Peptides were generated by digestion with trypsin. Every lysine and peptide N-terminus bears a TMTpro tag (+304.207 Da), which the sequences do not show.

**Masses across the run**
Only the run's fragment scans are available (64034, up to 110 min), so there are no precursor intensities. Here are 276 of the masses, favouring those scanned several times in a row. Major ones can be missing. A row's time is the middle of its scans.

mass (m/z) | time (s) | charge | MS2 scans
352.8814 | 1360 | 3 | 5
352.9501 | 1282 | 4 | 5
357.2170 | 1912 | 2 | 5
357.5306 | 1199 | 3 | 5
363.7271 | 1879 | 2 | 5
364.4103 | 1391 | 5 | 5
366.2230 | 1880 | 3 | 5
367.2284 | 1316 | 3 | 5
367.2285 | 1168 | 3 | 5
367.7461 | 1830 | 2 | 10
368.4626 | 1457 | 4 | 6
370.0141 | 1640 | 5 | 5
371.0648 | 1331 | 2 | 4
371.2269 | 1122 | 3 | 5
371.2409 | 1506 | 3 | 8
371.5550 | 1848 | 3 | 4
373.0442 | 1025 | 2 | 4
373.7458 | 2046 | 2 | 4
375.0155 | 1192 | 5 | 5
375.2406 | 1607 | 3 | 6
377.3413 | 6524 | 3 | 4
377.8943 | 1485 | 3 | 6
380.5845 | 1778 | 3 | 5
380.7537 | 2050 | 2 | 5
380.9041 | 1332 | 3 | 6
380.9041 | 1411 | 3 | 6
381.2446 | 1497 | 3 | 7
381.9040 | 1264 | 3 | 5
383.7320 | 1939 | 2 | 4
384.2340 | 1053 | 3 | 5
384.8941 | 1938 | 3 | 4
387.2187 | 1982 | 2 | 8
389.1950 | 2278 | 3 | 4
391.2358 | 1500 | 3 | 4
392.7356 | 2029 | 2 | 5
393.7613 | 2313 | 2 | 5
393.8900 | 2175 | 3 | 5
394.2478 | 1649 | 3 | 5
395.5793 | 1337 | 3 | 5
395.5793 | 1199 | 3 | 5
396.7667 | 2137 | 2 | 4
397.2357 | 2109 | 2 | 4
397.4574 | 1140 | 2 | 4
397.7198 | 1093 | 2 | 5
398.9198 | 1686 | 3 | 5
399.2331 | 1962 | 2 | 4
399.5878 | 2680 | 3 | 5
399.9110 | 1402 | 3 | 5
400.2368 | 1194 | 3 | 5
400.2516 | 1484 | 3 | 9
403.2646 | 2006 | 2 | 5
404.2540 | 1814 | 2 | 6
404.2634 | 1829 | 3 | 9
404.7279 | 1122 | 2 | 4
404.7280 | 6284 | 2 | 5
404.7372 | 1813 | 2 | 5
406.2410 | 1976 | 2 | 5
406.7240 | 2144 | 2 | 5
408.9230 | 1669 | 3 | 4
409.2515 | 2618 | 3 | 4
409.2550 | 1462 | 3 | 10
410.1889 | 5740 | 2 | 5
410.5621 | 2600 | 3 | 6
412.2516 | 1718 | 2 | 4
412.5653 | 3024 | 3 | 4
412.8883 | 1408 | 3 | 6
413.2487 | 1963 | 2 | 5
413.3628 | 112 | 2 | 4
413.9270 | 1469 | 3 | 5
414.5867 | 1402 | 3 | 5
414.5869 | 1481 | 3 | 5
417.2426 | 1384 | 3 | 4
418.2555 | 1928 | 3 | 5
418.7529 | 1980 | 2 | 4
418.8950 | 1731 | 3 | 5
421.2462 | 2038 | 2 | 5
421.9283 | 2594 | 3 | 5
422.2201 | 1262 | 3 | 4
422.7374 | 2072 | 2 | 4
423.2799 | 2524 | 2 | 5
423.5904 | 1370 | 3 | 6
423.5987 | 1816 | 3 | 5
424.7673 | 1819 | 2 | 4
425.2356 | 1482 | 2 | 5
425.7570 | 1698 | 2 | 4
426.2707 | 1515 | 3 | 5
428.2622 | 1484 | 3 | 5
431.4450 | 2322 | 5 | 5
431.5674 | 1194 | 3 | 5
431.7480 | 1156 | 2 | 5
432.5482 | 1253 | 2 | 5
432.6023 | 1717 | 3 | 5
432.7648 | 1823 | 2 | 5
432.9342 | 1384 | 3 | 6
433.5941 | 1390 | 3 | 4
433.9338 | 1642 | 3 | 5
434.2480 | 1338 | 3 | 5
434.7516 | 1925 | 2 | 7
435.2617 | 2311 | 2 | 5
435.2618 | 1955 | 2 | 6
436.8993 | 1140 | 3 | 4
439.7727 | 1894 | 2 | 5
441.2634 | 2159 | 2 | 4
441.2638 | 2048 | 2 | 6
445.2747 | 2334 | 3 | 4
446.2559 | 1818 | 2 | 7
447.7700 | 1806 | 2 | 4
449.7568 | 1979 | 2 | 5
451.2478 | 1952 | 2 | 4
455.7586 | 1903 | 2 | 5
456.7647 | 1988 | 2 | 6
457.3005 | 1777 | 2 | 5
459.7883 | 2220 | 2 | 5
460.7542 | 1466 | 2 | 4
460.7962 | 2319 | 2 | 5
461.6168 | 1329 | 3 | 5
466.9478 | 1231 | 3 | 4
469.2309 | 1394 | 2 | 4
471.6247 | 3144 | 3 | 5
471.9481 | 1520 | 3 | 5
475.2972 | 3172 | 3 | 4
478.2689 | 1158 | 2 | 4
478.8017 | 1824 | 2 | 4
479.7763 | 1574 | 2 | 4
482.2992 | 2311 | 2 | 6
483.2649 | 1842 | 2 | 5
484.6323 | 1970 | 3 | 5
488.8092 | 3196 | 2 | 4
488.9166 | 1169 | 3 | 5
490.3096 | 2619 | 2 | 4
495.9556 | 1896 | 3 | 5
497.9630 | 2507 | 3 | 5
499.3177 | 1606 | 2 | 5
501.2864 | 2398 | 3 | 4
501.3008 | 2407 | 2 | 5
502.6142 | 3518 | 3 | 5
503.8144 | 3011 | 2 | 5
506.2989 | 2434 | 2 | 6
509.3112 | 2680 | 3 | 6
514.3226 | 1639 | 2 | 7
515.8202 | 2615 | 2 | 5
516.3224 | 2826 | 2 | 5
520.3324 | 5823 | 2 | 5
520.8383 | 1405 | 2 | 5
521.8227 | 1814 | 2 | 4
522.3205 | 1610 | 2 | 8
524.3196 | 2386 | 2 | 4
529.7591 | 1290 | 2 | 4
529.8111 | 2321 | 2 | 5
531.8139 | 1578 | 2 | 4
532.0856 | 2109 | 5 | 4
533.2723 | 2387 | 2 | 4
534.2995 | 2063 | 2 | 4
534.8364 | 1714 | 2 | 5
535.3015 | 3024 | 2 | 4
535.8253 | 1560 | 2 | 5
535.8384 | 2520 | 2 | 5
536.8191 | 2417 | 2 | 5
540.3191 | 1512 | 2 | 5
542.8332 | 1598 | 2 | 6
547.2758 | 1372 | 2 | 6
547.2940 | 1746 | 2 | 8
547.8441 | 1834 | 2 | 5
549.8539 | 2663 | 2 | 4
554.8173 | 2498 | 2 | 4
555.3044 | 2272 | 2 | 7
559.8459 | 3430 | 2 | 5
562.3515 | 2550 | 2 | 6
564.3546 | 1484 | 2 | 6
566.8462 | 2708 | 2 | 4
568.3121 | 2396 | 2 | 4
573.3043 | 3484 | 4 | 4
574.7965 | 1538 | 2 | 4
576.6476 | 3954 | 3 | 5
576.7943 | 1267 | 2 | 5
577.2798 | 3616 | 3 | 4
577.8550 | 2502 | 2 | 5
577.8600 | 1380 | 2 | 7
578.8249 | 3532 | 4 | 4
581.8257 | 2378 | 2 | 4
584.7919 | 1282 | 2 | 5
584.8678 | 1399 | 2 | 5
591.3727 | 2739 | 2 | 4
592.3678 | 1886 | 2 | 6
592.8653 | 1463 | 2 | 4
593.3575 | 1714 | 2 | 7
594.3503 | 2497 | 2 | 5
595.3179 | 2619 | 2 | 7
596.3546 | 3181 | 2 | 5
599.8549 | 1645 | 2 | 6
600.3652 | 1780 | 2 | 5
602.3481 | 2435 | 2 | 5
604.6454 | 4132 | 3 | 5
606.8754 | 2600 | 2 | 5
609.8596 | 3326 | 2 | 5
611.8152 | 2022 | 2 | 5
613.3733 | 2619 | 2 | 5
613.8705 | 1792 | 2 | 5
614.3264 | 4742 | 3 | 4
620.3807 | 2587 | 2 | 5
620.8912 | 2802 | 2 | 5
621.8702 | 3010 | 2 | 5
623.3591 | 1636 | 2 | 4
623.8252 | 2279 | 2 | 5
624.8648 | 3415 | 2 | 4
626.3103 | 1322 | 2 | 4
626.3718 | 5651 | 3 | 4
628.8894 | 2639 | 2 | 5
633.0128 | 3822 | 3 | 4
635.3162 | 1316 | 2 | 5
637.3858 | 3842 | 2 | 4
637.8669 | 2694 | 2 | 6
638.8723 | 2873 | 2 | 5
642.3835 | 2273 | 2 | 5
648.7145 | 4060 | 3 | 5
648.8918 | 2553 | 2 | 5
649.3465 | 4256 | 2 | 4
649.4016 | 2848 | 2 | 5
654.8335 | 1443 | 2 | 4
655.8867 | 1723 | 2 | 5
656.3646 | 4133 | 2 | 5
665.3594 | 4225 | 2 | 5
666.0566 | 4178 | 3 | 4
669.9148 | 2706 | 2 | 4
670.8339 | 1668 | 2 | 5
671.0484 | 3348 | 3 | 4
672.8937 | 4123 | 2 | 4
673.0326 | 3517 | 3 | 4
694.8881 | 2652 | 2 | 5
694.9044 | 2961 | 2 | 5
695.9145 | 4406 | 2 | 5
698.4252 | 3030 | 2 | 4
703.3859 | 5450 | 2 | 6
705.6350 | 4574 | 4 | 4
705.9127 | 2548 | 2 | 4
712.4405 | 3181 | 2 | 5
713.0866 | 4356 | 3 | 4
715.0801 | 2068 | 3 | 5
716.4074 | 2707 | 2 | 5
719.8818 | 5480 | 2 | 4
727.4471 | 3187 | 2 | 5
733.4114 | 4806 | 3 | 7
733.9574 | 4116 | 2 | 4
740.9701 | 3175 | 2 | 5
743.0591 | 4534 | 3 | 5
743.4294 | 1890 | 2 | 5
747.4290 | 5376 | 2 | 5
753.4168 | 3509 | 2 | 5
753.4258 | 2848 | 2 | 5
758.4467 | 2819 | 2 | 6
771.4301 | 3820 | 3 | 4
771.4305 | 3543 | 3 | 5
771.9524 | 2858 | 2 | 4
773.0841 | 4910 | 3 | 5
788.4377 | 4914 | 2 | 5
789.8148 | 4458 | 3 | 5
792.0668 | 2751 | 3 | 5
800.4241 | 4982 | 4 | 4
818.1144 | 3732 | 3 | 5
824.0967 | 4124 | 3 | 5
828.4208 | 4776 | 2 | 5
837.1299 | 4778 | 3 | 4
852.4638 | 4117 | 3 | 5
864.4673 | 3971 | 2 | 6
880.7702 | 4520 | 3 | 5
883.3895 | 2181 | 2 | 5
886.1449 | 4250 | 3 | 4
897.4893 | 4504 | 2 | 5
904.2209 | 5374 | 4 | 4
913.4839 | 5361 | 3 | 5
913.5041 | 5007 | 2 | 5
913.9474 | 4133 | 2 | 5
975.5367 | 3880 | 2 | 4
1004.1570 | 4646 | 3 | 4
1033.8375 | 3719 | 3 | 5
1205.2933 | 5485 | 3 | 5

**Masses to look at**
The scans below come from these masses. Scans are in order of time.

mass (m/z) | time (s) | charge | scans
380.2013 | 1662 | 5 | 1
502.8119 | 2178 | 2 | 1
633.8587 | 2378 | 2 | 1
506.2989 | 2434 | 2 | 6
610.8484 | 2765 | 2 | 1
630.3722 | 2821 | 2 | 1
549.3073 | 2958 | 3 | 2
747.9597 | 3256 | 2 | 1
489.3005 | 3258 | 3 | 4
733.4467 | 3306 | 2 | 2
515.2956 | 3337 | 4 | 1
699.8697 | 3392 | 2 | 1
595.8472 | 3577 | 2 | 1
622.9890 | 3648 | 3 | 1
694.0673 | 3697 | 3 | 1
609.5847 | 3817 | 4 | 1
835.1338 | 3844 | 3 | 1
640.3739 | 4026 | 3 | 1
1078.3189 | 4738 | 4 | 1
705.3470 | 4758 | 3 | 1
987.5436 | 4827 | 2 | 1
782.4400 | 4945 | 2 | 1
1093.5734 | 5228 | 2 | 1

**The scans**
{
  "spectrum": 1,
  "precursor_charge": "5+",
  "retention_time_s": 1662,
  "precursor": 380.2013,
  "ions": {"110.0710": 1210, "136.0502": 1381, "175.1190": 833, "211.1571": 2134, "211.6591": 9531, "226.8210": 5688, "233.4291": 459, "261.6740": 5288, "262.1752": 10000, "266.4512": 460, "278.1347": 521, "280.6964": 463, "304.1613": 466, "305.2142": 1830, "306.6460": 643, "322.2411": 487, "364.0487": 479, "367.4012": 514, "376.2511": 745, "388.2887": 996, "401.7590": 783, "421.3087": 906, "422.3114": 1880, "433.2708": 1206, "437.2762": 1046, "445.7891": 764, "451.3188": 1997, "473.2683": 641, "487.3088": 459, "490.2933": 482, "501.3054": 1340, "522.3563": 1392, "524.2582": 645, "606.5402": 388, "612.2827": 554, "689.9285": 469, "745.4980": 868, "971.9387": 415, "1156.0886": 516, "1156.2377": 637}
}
Fragment matches:
175.1190	y1 +R
304.1613	y2 +E
278.1347	y5(2+) +GGH
612.2827	y6 +G
306.6460	y6(2+)
280.6964	b2(2+) +VR
401.7590	b4(2+) +IE
437.2762	b5(2+) +A
501.3054	b6(2+) +Q
367.4012	precursor-CH4SO(5+)
110.0710	Imm-H
305.2142	whole tag
Match: VRIEAQM(ox)HGGGHER
ID confidence: very likely
Also possible: none close

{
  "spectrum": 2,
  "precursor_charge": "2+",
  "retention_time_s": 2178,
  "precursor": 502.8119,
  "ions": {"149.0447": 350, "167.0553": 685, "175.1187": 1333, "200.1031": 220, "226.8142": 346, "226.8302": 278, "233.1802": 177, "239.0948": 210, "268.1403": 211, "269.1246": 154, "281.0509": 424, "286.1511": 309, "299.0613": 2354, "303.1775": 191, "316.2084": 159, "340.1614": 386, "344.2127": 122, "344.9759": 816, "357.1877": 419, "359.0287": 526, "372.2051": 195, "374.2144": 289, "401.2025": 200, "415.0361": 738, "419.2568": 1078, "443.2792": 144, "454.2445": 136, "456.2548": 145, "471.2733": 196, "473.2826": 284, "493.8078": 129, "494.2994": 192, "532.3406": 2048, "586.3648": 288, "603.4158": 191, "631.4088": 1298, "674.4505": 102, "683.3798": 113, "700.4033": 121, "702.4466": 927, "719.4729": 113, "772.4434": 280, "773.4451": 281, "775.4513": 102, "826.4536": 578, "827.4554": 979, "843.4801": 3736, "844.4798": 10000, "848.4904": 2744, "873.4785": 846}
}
Fragment matches: nothing assigned
Match: not identified

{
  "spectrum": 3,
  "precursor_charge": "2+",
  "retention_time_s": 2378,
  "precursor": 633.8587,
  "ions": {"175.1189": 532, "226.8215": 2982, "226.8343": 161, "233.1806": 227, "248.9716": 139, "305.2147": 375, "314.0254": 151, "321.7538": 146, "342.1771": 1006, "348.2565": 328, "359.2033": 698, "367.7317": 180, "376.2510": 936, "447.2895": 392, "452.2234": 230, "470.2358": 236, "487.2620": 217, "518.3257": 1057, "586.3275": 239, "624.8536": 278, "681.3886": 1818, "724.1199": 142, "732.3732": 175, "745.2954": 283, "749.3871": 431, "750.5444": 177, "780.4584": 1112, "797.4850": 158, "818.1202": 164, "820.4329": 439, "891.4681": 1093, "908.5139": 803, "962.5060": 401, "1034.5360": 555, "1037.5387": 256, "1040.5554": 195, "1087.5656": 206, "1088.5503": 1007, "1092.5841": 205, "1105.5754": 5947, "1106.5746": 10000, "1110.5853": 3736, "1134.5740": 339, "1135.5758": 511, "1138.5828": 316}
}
Fragment matches:
175.1189	y1 +R
359.2033	y3 +PS
487.2620	y4 +Q
586.3275	y5 +V
749.3871	y6 +Y
820.4329	y7 +A
891.4681	y8 +A
376.2510	b1 +A
447.2895	b2 +A
518.3257	b3 +A
681.3886	b4 +Y
780.4584	b5 +V
908.5139	b6 +Q
342.1771	y3-NH3
470.2358	y4-NH3
732.3732	y6-NH3
348.2565	a1
624.8536	precursor-H2O(2+)
305.2147	whole tag
Match: AAAYVQPSR
ID confidence: near certain
Also possible: none close

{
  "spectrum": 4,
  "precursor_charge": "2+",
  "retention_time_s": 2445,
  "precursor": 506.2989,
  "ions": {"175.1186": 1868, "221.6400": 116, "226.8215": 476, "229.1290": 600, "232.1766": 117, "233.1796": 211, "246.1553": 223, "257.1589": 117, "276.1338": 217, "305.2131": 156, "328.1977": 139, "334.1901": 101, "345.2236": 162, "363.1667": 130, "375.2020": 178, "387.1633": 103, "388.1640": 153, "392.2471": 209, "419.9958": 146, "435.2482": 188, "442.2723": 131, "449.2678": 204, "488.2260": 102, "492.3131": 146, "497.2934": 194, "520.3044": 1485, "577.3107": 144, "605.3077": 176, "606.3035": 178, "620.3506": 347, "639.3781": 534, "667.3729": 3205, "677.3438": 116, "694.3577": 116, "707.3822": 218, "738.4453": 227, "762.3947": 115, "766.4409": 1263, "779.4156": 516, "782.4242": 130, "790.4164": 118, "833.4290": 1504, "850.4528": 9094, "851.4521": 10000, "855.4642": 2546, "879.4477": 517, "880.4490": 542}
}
Fragment matches:
175.1186	y1 +R
246.1553	y2 +A
345.2236	y3 +V
620.3506	y6 +GAF
392.2471	b1 +S
449.2678	b2 +G
520.3044	b3 +A
667.3729	b4 +F
766.4409	b5 +V
229.1290	y2-NH3
328.1977	y3-NH3
492.3131	a3
639.3781	a4
738.4453	a5
497.2934	precursor-H2O(2+)
276.1338	int. GAF
375.2020	int. GAFV
305.2131	whole tag
Match: SGAFVAR
ID confidence: near certain
Also possible: none close

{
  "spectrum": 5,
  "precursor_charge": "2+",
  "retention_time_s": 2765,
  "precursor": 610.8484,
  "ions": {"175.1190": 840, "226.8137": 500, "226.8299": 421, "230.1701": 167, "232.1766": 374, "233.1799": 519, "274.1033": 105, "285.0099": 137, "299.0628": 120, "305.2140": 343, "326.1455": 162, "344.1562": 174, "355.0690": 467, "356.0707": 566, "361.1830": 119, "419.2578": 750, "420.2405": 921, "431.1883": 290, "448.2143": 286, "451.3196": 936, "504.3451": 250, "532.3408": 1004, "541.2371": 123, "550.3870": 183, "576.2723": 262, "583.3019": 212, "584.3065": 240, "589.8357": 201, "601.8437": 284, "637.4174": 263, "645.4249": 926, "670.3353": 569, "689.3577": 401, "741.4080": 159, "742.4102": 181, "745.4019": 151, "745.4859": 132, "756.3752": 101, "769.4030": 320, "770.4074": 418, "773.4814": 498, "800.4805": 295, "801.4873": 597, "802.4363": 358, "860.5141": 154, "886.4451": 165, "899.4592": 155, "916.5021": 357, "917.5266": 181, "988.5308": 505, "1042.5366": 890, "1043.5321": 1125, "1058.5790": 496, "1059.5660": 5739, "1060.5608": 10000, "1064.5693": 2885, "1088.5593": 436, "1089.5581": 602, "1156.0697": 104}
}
Fragment matches:
175.1190	y1 +R
361.1830	y3 +GE
448.2143	y4 +S
576.2723	y5 +Q
689.3577	y6 +L
802.4363	y7 +I
419.2578	b1 +N
532.3408	b2 +I
645.4249	b3 +L
773.4814	b4 +Q
860.5141	b5 +S
344.1562	y3-NH3
431.1883	y4-NH3
504.3451	a2
745.4859	a4
601.8437	precursor-H2O(2+)
305.2140	whole tag
Match: NILQSGER
ID confidence: near certain
Also possible: none close

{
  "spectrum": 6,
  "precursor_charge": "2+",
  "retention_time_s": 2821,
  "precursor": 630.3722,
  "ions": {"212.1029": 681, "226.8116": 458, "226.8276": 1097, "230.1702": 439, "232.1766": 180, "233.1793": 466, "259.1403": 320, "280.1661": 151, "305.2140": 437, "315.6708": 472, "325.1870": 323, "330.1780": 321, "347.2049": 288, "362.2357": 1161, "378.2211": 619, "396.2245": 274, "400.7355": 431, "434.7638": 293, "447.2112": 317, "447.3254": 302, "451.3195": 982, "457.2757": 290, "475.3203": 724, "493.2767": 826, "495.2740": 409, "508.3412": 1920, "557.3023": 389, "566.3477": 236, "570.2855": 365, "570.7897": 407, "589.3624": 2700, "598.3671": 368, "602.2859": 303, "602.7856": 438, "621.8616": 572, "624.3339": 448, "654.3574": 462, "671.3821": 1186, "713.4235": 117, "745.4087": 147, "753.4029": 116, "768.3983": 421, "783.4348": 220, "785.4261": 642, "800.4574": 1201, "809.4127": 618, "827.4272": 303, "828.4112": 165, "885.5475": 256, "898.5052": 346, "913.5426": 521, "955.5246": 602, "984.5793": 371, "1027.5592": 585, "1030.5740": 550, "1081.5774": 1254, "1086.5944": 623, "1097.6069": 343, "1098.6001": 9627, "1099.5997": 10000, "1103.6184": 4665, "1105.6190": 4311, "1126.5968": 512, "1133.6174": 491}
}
Fragment matches:
347.2049	y3 +ATR
671.3821	y6 +PNI
785.4261	y7 +N
898.5052	y8 +I
362.2357	b1 +G
475.3203	b2 +I
589.3624	b3 +N
800.4574	b5 +PN
913.5426	b6 +I
984.5793	b7 +A
259.1403	y2-NH3
330.1780	y3-NH3
557.3023	y5-NH3
654.3574	y6-NH3
768.3983	y7-NH3
783.4348	b5-NH3
447.3254	a2
885.5475	a6
621.8616	precursor-NH3(2+)
305.2140	whole tag
Match: GINPNIATR
ID confidence: near certain
Also possible: none close

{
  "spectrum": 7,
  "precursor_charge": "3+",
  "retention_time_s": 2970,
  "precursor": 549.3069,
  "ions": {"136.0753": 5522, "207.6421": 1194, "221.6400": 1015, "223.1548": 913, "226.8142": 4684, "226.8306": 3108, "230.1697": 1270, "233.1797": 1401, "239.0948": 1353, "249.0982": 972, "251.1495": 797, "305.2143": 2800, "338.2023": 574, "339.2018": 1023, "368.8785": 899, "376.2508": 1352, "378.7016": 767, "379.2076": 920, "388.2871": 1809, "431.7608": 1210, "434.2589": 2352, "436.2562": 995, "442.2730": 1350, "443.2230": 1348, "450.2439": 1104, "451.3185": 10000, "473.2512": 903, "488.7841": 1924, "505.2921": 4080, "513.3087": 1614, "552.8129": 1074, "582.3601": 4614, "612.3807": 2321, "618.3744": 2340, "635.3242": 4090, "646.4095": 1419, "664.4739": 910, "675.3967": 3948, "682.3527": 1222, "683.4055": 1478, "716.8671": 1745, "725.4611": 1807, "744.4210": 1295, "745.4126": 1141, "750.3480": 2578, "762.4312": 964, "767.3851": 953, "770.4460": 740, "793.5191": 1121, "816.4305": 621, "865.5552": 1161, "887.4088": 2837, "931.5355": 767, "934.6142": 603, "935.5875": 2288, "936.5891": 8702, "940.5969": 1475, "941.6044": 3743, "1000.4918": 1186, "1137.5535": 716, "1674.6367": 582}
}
Fragment matches:
451.3185	y1 +K
582.3601	y2 +M
683.4055	y3 +T
376.2508	b1 +A
505.2921	b2 +Q(deam)
618.3744	b3 +L
675.3967	b4 +G
762.4312	b5 +S
744.4210	b5-H2O
305.2143	whole tag
Match: AQ(deam)LGSNSTMK
ID confidence: near certain
Also possible: none close

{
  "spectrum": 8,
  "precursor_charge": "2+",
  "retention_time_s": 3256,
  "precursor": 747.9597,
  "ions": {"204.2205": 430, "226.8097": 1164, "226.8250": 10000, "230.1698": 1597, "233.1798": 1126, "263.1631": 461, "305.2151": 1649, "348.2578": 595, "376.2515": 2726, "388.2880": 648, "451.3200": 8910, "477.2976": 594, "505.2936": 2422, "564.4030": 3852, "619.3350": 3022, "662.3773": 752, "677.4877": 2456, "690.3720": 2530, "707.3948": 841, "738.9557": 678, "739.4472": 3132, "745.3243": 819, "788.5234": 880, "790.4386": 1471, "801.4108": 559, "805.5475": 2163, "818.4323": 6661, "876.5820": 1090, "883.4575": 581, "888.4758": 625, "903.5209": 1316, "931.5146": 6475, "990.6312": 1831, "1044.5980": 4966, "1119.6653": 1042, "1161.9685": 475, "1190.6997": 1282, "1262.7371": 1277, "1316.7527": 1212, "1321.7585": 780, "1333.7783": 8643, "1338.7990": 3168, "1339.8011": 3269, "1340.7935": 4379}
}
Fragment matches:
451.3200	y1 +K
564.4030	y2 +I
677.4877	y3 +L
805.5475	y4 +Q
876.5820	y5 +A
990.6312	y6 +N
1119.6653	y7 +E
376.2515	b1 +A
505.2936	b2 +E
619.3350	b3 +N
690.3720	b4 +A
818.4323	b5 +Q
931.5146	b6 +L
1044.5980	b7 +I
788.5234	y4-NH3
801.4108	b5-NH3
348.2578	a1
477.2976	a2
662.3773	a4
790.4386	a5
903.5209	a6
738.9557	precursor-H2O(2+)
739.4472	precursor-NH3(2+)
305.2151	whole tag
Match: AENAQLIK
ID confidence: near certain
Also possible: none close

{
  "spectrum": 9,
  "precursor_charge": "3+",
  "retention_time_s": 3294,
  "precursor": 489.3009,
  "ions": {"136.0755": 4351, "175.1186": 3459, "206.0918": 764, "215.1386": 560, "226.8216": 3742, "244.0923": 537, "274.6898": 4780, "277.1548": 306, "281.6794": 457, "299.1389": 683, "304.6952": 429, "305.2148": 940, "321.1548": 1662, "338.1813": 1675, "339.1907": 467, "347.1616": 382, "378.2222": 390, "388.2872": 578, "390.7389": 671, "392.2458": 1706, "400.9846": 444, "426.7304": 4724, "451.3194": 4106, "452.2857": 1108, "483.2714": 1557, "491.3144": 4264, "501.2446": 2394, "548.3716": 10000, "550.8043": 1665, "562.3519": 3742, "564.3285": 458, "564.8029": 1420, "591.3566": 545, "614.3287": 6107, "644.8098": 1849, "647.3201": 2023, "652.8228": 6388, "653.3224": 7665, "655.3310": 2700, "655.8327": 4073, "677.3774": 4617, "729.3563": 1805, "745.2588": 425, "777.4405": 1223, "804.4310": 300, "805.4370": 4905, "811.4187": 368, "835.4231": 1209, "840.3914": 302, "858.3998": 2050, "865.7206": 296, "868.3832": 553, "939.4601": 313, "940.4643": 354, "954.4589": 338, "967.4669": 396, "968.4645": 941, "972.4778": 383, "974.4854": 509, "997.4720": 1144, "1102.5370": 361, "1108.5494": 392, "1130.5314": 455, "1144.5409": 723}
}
Fragment matches:
451.3194	y1 +K
548.3716	y2 +P
274.6898	y2(2+)
392.2458	b1 +S
491.3144	b2 +V
562.3519	b3 +A
677.3774	b4 +D
805.4370	b5 +Q
777.4405	a5
305.2148	whole tag
Match: SVADQLPK
ID confidence: near certain
Also possible: none close
Probably co-isolated: FREDLYYR/3 at m/z 489.26, with y1 175.1186, y2 338.1813, y3 501.2446, y4 614.3287, y5 729.3563, y6 858.3998

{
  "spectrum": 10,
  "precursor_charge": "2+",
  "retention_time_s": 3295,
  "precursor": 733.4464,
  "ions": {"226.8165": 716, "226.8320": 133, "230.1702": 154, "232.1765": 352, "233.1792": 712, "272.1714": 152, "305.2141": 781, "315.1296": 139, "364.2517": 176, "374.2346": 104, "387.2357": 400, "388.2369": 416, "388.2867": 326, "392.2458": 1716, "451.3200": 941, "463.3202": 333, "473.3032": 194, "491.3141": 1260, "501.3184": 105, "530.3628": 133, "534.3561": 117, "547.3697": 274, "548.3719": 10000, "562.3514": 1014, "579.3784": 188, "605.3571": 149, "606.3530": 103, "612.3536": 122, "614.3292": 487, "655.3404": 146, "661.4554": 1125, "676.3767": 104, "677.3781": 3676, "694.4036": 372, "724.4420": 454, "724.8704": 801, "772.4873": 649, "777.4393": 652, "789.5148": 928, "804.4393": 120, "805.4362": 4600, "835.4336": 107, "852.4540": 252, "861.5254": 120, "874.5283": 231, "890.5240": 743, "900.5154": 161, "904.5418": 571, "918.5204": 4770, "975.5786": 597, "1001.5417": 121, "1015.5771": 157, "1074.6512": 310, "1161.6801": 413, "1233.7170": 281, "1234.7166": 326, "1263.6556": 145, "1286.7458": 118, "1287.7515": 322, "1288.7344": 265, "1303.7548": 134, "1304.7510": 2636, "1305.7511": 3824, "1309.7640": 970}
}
Same neutral mass as scan 9, at another charge and at about the same time. Shared peaks include that scan's b1, b2, b3, b4, b5, y1 and y2.
Fragment matches:
451.3200	y1 +K
548.3719	y2 +P
661.4554	y3 +L
789.5148	y4 +Q
904.5418	y5 +D
975.5786	y6 +A
1074.6512	y7 +V
392.2458	b1 +S
491.3141	b2 +V
562.3514	b3 +A
677.3781	b4 +D
805.4362	b5 +Q
918.5204	b6 +L
1015.5771	b7 +P
530.3628	y2-H2O
772.4873	y4-NH3
473.3032	b2-H2O
900.5154	b6-H2O
364.2517	a1
463.3202	a2
534.3561	a3
777.4393	a5
890.5240	a6
724.4420	precursor-H2O(2+)
315.1296	int. ADQ
305.2141	whole tag
Match: SVADQLPK
ID confidence: near certain
Also possible: none close

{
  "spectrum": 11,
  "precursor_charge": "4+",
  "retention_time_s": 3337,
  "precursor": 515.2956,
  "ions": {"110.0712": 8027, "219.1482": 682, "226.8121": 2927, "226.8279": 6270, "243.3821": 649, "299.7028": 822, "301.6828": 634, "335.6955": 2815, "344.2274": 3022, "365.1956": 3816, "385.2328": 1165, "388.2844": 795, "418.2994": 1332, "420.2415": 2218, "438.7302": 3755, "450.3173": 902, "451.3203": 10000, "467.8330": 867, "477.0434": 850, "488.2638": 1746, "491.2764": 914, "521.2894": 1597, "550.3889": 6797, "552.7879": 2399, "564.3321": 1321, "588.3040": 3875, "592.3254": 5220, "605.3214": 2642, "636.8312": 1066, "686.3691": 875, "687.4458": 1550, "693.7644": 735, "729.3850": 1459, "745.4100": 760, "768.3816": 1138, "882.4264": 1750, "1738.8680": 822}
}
Fragment matches:
451.3203	y1 +K
550.3889	y2 +V
687.4458	y3 +H
344.2274	y3(2+)
420.2415	b1 +D
521.2894	b2 +T
592.3254	b3 +A
729.3850	b4 +H
365.1956	b4(2+)
438.7302	b5(2+) +F
488.2638	b6(2+) +V
552.7879	b7(2+) +E
588.3040	b8(2+) +A
636.8312	b9(2+) +P
686.3691	b10(2+) +V
564.3321	a3
110.0712	Imm-H
Match: DTAHFVEAPVHVK
ID confidence: near certain
Also possible: none close

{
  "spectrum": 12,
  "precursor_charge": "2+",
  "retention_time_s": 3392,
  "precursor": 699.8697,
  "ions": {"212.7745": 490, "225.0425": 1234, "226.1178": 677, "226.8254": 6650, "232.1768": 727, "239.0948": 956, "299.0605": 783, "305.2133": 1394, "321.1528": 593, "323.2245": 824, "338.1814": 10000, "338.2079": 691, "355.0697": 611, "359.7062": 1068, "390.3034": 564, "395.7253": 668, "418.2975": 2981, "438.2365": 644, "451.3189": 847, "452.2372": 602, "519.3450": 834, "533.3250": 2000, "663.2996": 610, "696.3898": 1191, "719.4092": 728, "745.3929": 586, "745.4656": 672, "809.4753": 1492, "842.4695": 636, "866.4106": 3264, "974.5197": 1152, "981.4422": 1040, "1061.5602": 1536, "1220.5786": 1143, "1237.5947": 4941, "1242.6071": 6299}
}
Fragment matches:
338.1814	y2 +YR
866.4106	y6
981.4422	y7 +D
418.2975	b1 +I
533.3250	b2 +D
696.3898	b3 +Y
809.4753	b4 +L
1061.5602	b6 +HD
321.1528	y2-NH3
390.3034	a1
305.2133	whole tag
Match: IDYLHDYR
ID confidence: near certain
Also possible: none close

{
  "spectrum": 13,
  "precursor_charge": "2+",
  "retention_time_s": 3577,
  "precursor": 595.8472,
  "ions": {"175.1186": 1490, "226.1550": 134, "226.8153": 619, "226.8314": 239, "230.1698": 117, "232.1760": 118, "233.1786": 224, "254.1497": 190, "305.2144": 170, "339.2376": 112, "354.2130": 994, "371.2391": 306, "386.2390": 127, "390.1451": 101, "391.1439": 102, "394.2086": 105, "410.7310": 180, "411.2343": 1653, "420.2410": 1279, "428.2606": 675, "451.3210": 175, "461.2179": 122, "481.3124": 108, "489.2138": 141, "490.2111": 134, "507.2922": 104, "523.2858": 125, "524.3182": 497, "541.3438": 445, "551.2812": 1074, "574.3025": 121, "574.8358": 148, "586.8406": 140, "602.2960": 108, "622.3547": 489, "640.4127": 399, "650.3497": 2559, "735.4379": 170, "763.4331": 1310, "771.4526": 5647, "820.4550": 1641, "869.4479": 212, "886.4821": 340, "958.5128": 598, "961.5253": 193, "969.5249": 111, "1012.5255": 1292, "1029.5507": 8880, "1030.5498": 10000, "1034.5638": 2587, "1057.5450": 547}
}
Fragment matches:
175.1186	y1 +R
371.2391	y3 +PV
428.2606	y4 +G
541.3438	y5 +I
640.4127	y6 +V
771.4526	y7 +M
420.2410	b1 +D
551.2812	b2 +M
650.3497	b3 +V
763.4331	b4 +I
820.4550	b5 +G
354.2130	y3-NH3
411.2343	y4-NH3
524.3182	y5-NH3
523.2858	a2
622.3547	a3
735.4379	a4
586.8406	precursor-H2O(2+)
254.1497	int. GPV
305.2144	whole tag
Match: DMVIGPVR
ID confidence: near certain
Also possible: none close

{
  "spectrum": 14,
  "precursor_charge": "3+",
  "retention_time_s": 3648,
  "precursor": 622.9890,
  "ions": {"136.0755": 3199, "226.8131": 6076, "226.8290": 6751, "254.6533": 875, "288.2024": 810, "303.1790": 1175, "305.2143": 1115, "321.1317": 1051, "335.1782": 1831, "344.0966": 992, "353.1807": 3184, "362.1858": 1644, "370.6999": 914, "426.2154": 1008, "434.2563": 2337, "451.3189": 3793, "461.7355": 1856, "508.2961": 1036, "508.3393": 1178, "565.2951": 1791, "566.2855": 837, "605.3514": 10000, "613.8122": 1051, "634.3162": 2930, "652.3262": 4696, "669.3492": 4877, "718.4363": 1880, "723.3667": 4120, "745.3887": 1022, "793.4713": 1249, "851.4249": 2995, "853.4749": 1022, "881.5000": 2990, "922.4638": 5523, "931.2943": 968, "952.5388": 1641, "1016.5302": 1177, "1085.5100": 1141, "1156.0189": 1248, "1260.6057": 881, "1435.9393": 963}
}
Fragment matches:
288.2024	y2 +LR
669.3492	y5 +PHM(ox)
335.1782	y5(2+)
1016.5302	y8 +AYL
434.2563	b1 +E
565.2951	b2 +M
652.3262	b3 +S
723.3667	b4 +A
851.4249	b5 +Q
922.4638	b6 +A
508.2961	y4-CH4SO
605.3514	y5-CH4SO
303.1790	y5-CH4SO(2+)
718.4363	y6-CH4SO
881.5000	y7-CH4SO
952.5388	y8-CH4SO
634.3162	b3-H2O
136.0755	Imm-Y
305.2143	whole tag
Match: EMSAQAYLPHM(ox)LR
ID confidence: near certain
Also possible: none close

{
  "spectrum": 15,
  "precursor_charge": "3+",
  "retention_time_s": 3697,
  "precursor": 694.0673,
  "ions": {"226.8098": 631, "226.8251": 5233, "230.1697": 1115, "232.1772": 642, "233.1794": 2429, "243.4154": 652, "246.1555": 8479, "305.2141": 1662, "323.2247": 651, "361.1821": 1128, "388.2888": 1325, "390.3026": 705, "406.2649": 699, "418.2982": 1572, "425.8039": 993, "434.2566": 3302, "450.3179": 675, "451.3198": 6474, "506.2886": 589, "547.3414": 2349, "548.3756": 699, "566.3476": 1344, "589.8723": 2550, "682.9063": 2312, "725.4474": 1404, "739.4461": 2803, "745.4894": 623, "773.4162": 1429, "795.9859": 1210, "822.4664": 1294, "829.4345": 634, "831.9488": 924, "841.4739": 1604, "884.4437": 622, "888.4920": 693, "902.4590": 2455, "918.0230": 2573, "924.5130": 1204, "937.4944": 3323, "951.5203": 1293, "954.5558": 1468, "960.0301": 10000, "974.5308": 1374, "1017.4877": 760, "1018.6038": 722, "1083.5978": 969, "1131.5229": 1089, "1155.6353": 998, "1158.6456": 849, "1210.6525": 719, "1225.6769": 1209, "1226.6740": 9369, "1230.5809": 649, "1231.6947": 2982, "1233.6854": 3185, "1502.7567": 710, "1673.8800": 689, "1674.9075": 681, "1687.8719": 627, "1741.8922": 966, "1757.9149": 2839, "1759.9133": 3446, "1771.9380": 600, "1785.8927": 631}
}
Fragment matches:
246.1555	y2 +AR
361.1821	y3 +D
773.4162	y7
902.4590	y8 +E
1017.4877	y9 +D
1131.5229	y10 +N
1230.5809	y11 +V
831.9488	y12(2+) +K
418.2982	b1 +I
425.8039	b2(2+) +K
589.8723	b5(2+) +VND
682.9063	b7(2+) +EG
739.4461	b8(2+) +I
795.9859	b9(2+) +I
918.0230	b11(2+) +ED
884.4437	y8-H2O
390.3026	a1
305.2141	whole tag
Match: IKVNDEGIIEDAR
ID confidence: near certain
Also possible: none close

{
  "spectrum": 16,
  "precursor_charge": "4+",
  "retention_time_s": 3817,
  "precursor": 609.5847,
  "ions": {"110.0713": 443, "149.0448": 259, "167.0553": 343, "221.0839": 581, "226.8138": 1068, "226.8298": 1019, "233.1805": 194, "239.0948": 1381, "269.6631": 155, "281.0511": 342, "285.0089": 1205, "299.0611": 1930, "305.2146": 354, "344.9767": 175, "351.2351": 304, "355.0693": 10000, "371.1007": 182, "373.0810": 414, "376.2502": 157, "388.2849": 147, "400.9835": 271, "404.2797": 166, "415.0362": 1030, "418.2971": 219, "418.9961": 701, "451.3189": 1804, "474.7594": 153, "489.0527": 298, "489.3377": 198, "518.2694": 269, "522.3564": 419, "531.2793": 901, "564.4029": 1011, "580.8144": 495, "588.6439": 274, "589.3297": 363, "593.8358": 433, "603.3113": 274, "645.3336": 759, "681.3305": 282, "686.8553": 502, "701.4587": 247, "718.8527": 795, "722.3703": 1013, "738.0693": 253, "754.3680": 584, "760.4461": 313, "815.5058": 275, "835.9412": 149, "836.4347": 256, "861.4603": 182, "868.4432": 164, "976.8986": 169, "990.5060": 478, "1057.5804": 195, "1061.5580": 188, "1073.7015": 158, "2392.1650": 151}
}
Fragment matches:
451.3189	y1 +K
564.4029	y2 +I
701.4587	y3 +H
351.2351	y3(2+)
815.5058	y4 +N
1061.5580	b7
531.2793	b7(2+)
580.8144	b8(2+) +V
645.3336	b9(2+) +E
718.8527	b10(2+) +M(ox)
754.3680	b11(2+) +A
110.0713	Imm-H
305.2146	whole tag
Match: RPVSSDDVEM(ox)AINHIK
ID confidence: likely
Also possible: RPVSSDDVEM(ox)ALNHIK (long shot)

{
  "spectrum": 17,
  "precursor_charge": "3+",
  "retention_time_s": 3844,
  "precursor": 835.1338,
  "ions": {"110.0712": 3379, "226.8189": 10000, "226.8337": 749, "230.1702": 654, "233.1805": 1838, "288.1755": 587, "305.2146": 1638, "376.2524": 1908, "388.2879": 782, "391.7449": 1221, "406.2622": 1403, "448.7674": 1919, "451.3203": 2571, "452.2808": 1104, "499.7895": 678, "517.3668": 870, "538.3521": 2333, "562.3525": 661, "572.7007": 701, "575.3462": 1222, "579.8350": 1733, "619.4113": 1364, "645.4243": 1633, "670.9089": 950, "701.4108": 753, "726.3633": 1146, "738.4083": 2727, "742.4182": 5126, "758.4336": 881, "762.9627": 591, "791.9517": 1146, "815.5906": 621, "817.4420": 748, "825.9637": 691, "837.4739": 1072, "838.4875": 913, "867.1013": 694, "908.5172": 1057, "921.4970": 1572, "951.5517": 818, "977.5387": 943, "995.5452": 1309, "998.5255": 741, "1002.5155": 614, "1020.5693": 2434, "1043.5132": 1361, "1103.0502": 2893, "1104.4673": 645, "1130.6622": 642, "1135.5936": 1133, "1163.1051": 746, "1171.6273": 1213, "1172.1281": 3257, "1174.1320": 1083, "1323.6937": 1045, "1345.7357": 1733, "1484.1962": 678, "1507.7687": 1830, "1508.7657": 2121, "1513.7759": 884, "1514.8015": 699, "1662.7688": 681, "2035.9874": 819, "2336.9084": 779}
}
Fragment matches:
451.3203	y1 +K
538.3521	y2 +S
701.4108	y3 +Y
758.4336	y4 +G
921.4970	y5 +Y
1020.5693	y6 +V
1135.5936	y7 +N(deam)
1345.7357	y9 +PL
726.3633	b3 +EYE
579.8350	b4(2+) +K
742.4182	b7(2+) +PLN(deam)
791.9517	b8(2+) +V
406.2622	a1
305.2146	whole tag
Match: EYEKPLN(deam)VYGYSK
ID confidence: near certain
Also possible: none close

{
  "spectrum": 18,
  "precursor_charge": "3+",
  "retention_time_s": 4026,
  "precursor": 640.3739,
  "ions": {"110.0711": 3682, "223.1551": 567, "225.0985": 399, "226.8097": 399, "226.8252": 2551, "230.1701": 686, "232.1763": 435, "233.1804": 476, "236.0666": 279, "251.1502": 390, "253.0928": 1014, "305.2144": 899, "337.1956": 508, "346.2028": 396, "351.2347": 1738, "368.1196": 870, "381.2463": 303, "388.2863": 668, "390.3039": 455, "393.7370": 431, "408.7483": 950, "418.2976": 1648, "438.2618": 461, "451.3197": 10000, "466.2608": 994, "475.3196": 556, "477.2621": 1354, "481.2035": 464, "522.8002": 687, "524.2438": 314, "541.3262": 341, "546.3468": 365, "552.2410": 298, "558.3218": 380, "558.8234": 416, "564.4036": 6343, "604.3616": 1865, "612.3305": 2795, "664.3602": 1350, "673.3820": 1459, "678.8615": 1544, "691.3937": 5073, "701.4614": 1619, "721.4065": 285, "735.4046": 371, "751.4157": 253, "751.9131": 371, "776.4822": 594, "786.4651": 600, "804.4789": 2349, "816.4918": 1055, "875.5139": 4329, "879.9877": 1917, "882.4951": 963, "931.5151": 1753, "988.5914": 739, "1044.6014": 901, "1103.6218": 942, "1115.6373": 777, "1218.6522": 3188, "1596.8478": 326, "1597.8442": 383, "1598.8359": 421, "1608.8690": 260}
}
Fragment matches:
451.3197	y1 +K
564.4036	y2 +I
701.4614	y3 +H
351.2347	y3(2+)
816.4918	y4 +D
408.7483	y4(2+)
931.5151	y5 +D
466.2608	y5(2+)
1044.6014	y6 +I
522.8002	y6(2+)
1115.6373	y7 +A
558.3218	y7(2+)
751.4157	y11(2+)
418.2976	b1 +L
475.3196	b2 +G
604.3616	b3 +E
691.3937	b4 +S
804.4789	b5 +I
875.5139	b6 +A
988.5914	b7 +I
1103.6218	b8 +D
1218.6522	b9 +D
673.3820	b4-H2O
786.4651	b5-H2O
390.3039	a1
776.4822	a5
223.1551	int. HI-CO
225.0985	int. DH-CO
251.1502	int. HI
253.0928	int. DH
368.1196	int. DDH
481.2035	int. IDDH
110.0711	Imm-H
305.2144	whole tag
558.8234	y7(2+)+i
751.9131	y11(2+)+i
Match: LGESIAIDDHIK
ID confidence: near certain
Also possible: none close

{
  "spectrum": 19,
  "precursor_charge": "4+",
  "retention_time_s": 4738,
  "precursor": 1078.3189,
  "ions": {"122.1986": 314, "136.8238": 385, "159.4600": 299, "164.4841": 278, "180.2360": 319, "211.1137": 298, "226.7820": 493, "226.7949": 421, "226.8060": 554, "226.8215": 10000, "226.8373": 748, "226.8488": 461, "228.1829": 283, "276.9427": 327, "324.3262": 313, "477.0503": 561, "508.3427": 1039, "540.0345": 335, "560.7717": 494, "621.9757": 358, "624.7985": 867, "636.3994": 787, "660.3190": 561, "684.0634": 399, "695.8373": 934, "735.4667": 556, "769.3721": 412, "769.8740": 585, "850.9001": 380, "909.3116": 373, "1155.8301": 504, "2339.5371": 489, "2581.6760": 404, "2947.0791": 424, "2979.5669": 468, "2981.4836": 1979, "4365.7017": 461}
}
Fragment matches:
508.3427	y2 +GK
636.3994	y3 +Q
735.4667	y4 +V
560.7717	b7(2+)
624.7985	b8(2+) +Q
660.3190	b9(2+) +A
695.8373	b10(2+) +A
769.3721	b11(2+) +F
850.9001	b12(2+) +Y
769.8740	b11(2+)+i
Match: YGENSHQQAAFYIEENVKEASVATATQVQGK
ID confidence: very likely
Also possible: none close

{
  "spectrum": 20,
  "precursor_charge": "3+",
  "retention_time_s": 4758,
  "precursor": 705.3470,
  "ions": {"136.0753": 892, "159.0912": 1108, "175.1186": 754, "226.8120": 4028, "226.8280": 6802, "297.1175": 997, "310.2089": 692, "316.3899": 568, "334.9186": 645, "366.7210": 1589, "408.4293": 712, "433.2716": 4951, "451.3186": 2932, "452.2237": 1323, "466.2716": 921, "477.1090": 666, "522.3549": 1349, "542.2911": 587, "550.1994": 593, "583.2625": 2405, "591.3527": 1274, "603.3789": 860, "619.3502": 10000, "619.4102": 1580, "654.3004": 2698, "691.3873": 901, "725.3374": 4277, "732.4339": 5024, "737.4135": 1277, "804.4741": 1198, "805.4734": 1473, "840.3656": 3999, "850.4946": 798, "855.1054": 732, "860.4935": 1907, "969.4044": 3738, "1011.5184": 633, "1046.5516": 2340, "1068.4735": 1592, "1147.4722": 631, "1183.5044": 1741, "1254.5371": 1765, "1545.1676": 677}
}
Fragment matches:
175.1186	y1 +R
452.2237	y3 +NY
583.2625	y4 +M
654.3004	y5 +A
725.3374	y6 +A
840.3656	y7 +D
969.4044	y8 +E
1068.4735	y9 +V
1183.5044	y10 +D
1254.5371	y11 +A
433.2716	b1 +Q
619.3502	b2 +W
732.4339	b3 +L
860.4935	b4 +Q
1046.5516	b6 +AD
591.3527	a2
136.0753	Imm-Y
159.0912	Imm-W
Match: QWLQADVEDAAMNYR
ID confidence: near certain
Also possible: none close

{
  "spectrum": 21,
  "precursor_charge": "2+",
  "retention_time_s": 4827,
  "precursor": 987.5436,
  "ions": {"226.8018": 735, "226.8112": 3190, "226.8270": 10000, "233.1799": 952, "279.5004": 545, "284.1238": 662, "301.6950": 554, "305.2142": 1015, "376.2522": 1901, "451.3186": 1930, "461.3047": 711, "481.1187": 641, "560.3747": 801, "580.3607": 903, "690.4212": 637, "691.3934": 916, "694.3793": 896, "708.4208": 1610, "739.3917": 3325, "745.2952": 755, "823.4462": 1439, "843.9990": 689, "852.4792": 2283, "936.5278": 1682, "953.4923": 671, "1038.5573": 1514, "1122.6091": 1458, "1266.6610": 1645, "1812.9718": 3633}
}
Fragment matches:
451.3186	y1 +K
580.3607	y2 +E
708.4208	y3 +Q
823.4462	y4 +D
936.5278	y5 +L
1122.6091	y6 +W
376.2522	b1 +A
739.3917	b4 +YAE
852.4792	b5 +I
1038.5573	b6 +W
1266.6610	b8 +LD
691.3934	y3-NH3
305.2142	whole tag
Match: AYAEIWLDQEK
ID confidence: near certain
Also possible: none close

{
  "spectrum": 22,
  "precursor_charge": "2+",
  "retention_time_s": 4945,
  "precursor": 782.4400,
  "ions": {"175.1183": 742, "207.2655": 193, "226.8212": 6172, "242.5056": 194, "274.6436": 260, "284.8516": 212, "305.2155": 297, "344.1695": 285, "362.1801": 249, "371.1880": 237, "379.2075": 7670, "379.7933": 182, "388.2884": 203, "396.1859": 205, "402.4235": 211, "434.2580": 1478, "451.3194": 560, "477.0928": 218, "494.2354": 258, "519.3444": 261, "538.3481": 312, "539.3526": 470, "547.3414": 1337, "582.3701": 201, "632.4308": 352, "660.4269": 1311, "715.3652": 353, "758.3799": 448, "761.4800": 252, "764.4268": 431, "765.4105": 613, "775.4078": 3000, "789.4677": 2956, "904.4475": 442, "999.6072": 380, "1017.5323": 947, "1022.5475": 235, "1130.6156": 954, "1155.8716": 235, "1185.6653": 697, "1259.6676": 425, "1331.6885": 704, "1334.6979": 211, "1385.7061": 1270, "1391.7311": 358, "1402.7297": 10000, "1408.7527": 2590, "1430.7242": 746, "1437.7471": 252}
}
Fragment matches:
175.1183	y1 +R
379.2075	y3 +GF
494.2354	y4 +D
775.4078	y7 +PIA
904.4475	y8 +E
1017.5323	y9 +L
1130.6156	y10 +L
434.2580	b1 +E
547.3414	b2 +L
660.4269	b3 +L
789.4677	b4 +E
999.6072	b6 +PI
1185.6653	b8 +AD
362.1801	y3-NH3
758.3799	y7-NH3
519.3444	a2
632.4308	a3
305.2155	whole tag
Match: ELLEPIADGFR
ID confidence: near certain
Also possible: none close

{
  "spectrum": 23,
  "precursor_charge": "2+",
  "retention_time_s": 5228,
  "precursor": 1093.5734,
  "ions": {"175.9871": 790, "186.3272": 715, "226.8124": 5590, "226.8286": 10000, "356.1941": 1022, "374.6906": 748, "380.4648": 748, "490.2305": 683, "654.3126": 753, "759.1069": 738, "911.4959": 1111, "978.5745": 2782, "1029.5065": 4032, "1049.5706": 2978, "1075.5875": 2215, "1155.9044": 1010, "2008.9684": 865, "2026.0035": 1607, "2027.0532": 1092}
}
Fragment matches: nothing assigned
Match: unidentified

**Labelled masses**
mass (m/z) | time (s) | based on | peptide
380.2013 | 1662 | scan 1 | VRIEAQM(ox)HGGGHER
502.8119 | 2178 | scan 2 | unlabelled
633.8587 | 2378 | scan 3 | AAAYVQPSR
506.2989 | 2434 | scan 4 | SGAFVAR
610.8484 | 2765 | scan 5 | NILQSGER
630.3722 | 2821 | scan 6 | GINPNIATR
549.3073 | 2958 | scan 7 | AQ(deam)LGSNSTMK
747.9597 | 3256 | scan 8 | AENAQLIK
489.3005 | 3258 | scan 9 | SVADQLPK
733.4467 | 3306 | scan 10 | SVADQLPK
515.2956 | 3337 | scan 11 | DTAHFVEAPVHVK
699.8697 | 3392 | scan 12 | IDYLHDYR
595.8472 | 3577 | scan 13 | DMVIGPVR
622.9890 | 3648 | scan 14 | EMSAQAYLPHM(ox)LR
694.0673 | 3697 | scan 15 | IKVNDEGIIEDAR
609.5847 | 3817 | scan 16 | RPVSSDDVEM(ox)AINHIK (I or L uncertain)
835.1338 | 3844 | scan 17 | EYEKPLN(deam)VYGYSK
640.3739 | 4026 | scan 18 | LGESIAIDDHIK
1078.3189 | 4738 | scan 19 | YGENSHQQAAFYIEENVKEASVATATQVQGK
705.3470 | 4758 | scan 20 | QWLQADVEDAAMNYR
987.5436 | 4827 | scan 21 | AYAEIWLDQEK
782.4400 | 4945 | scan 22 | ELLEPIADGFR
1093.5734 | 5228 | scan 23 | unlabelled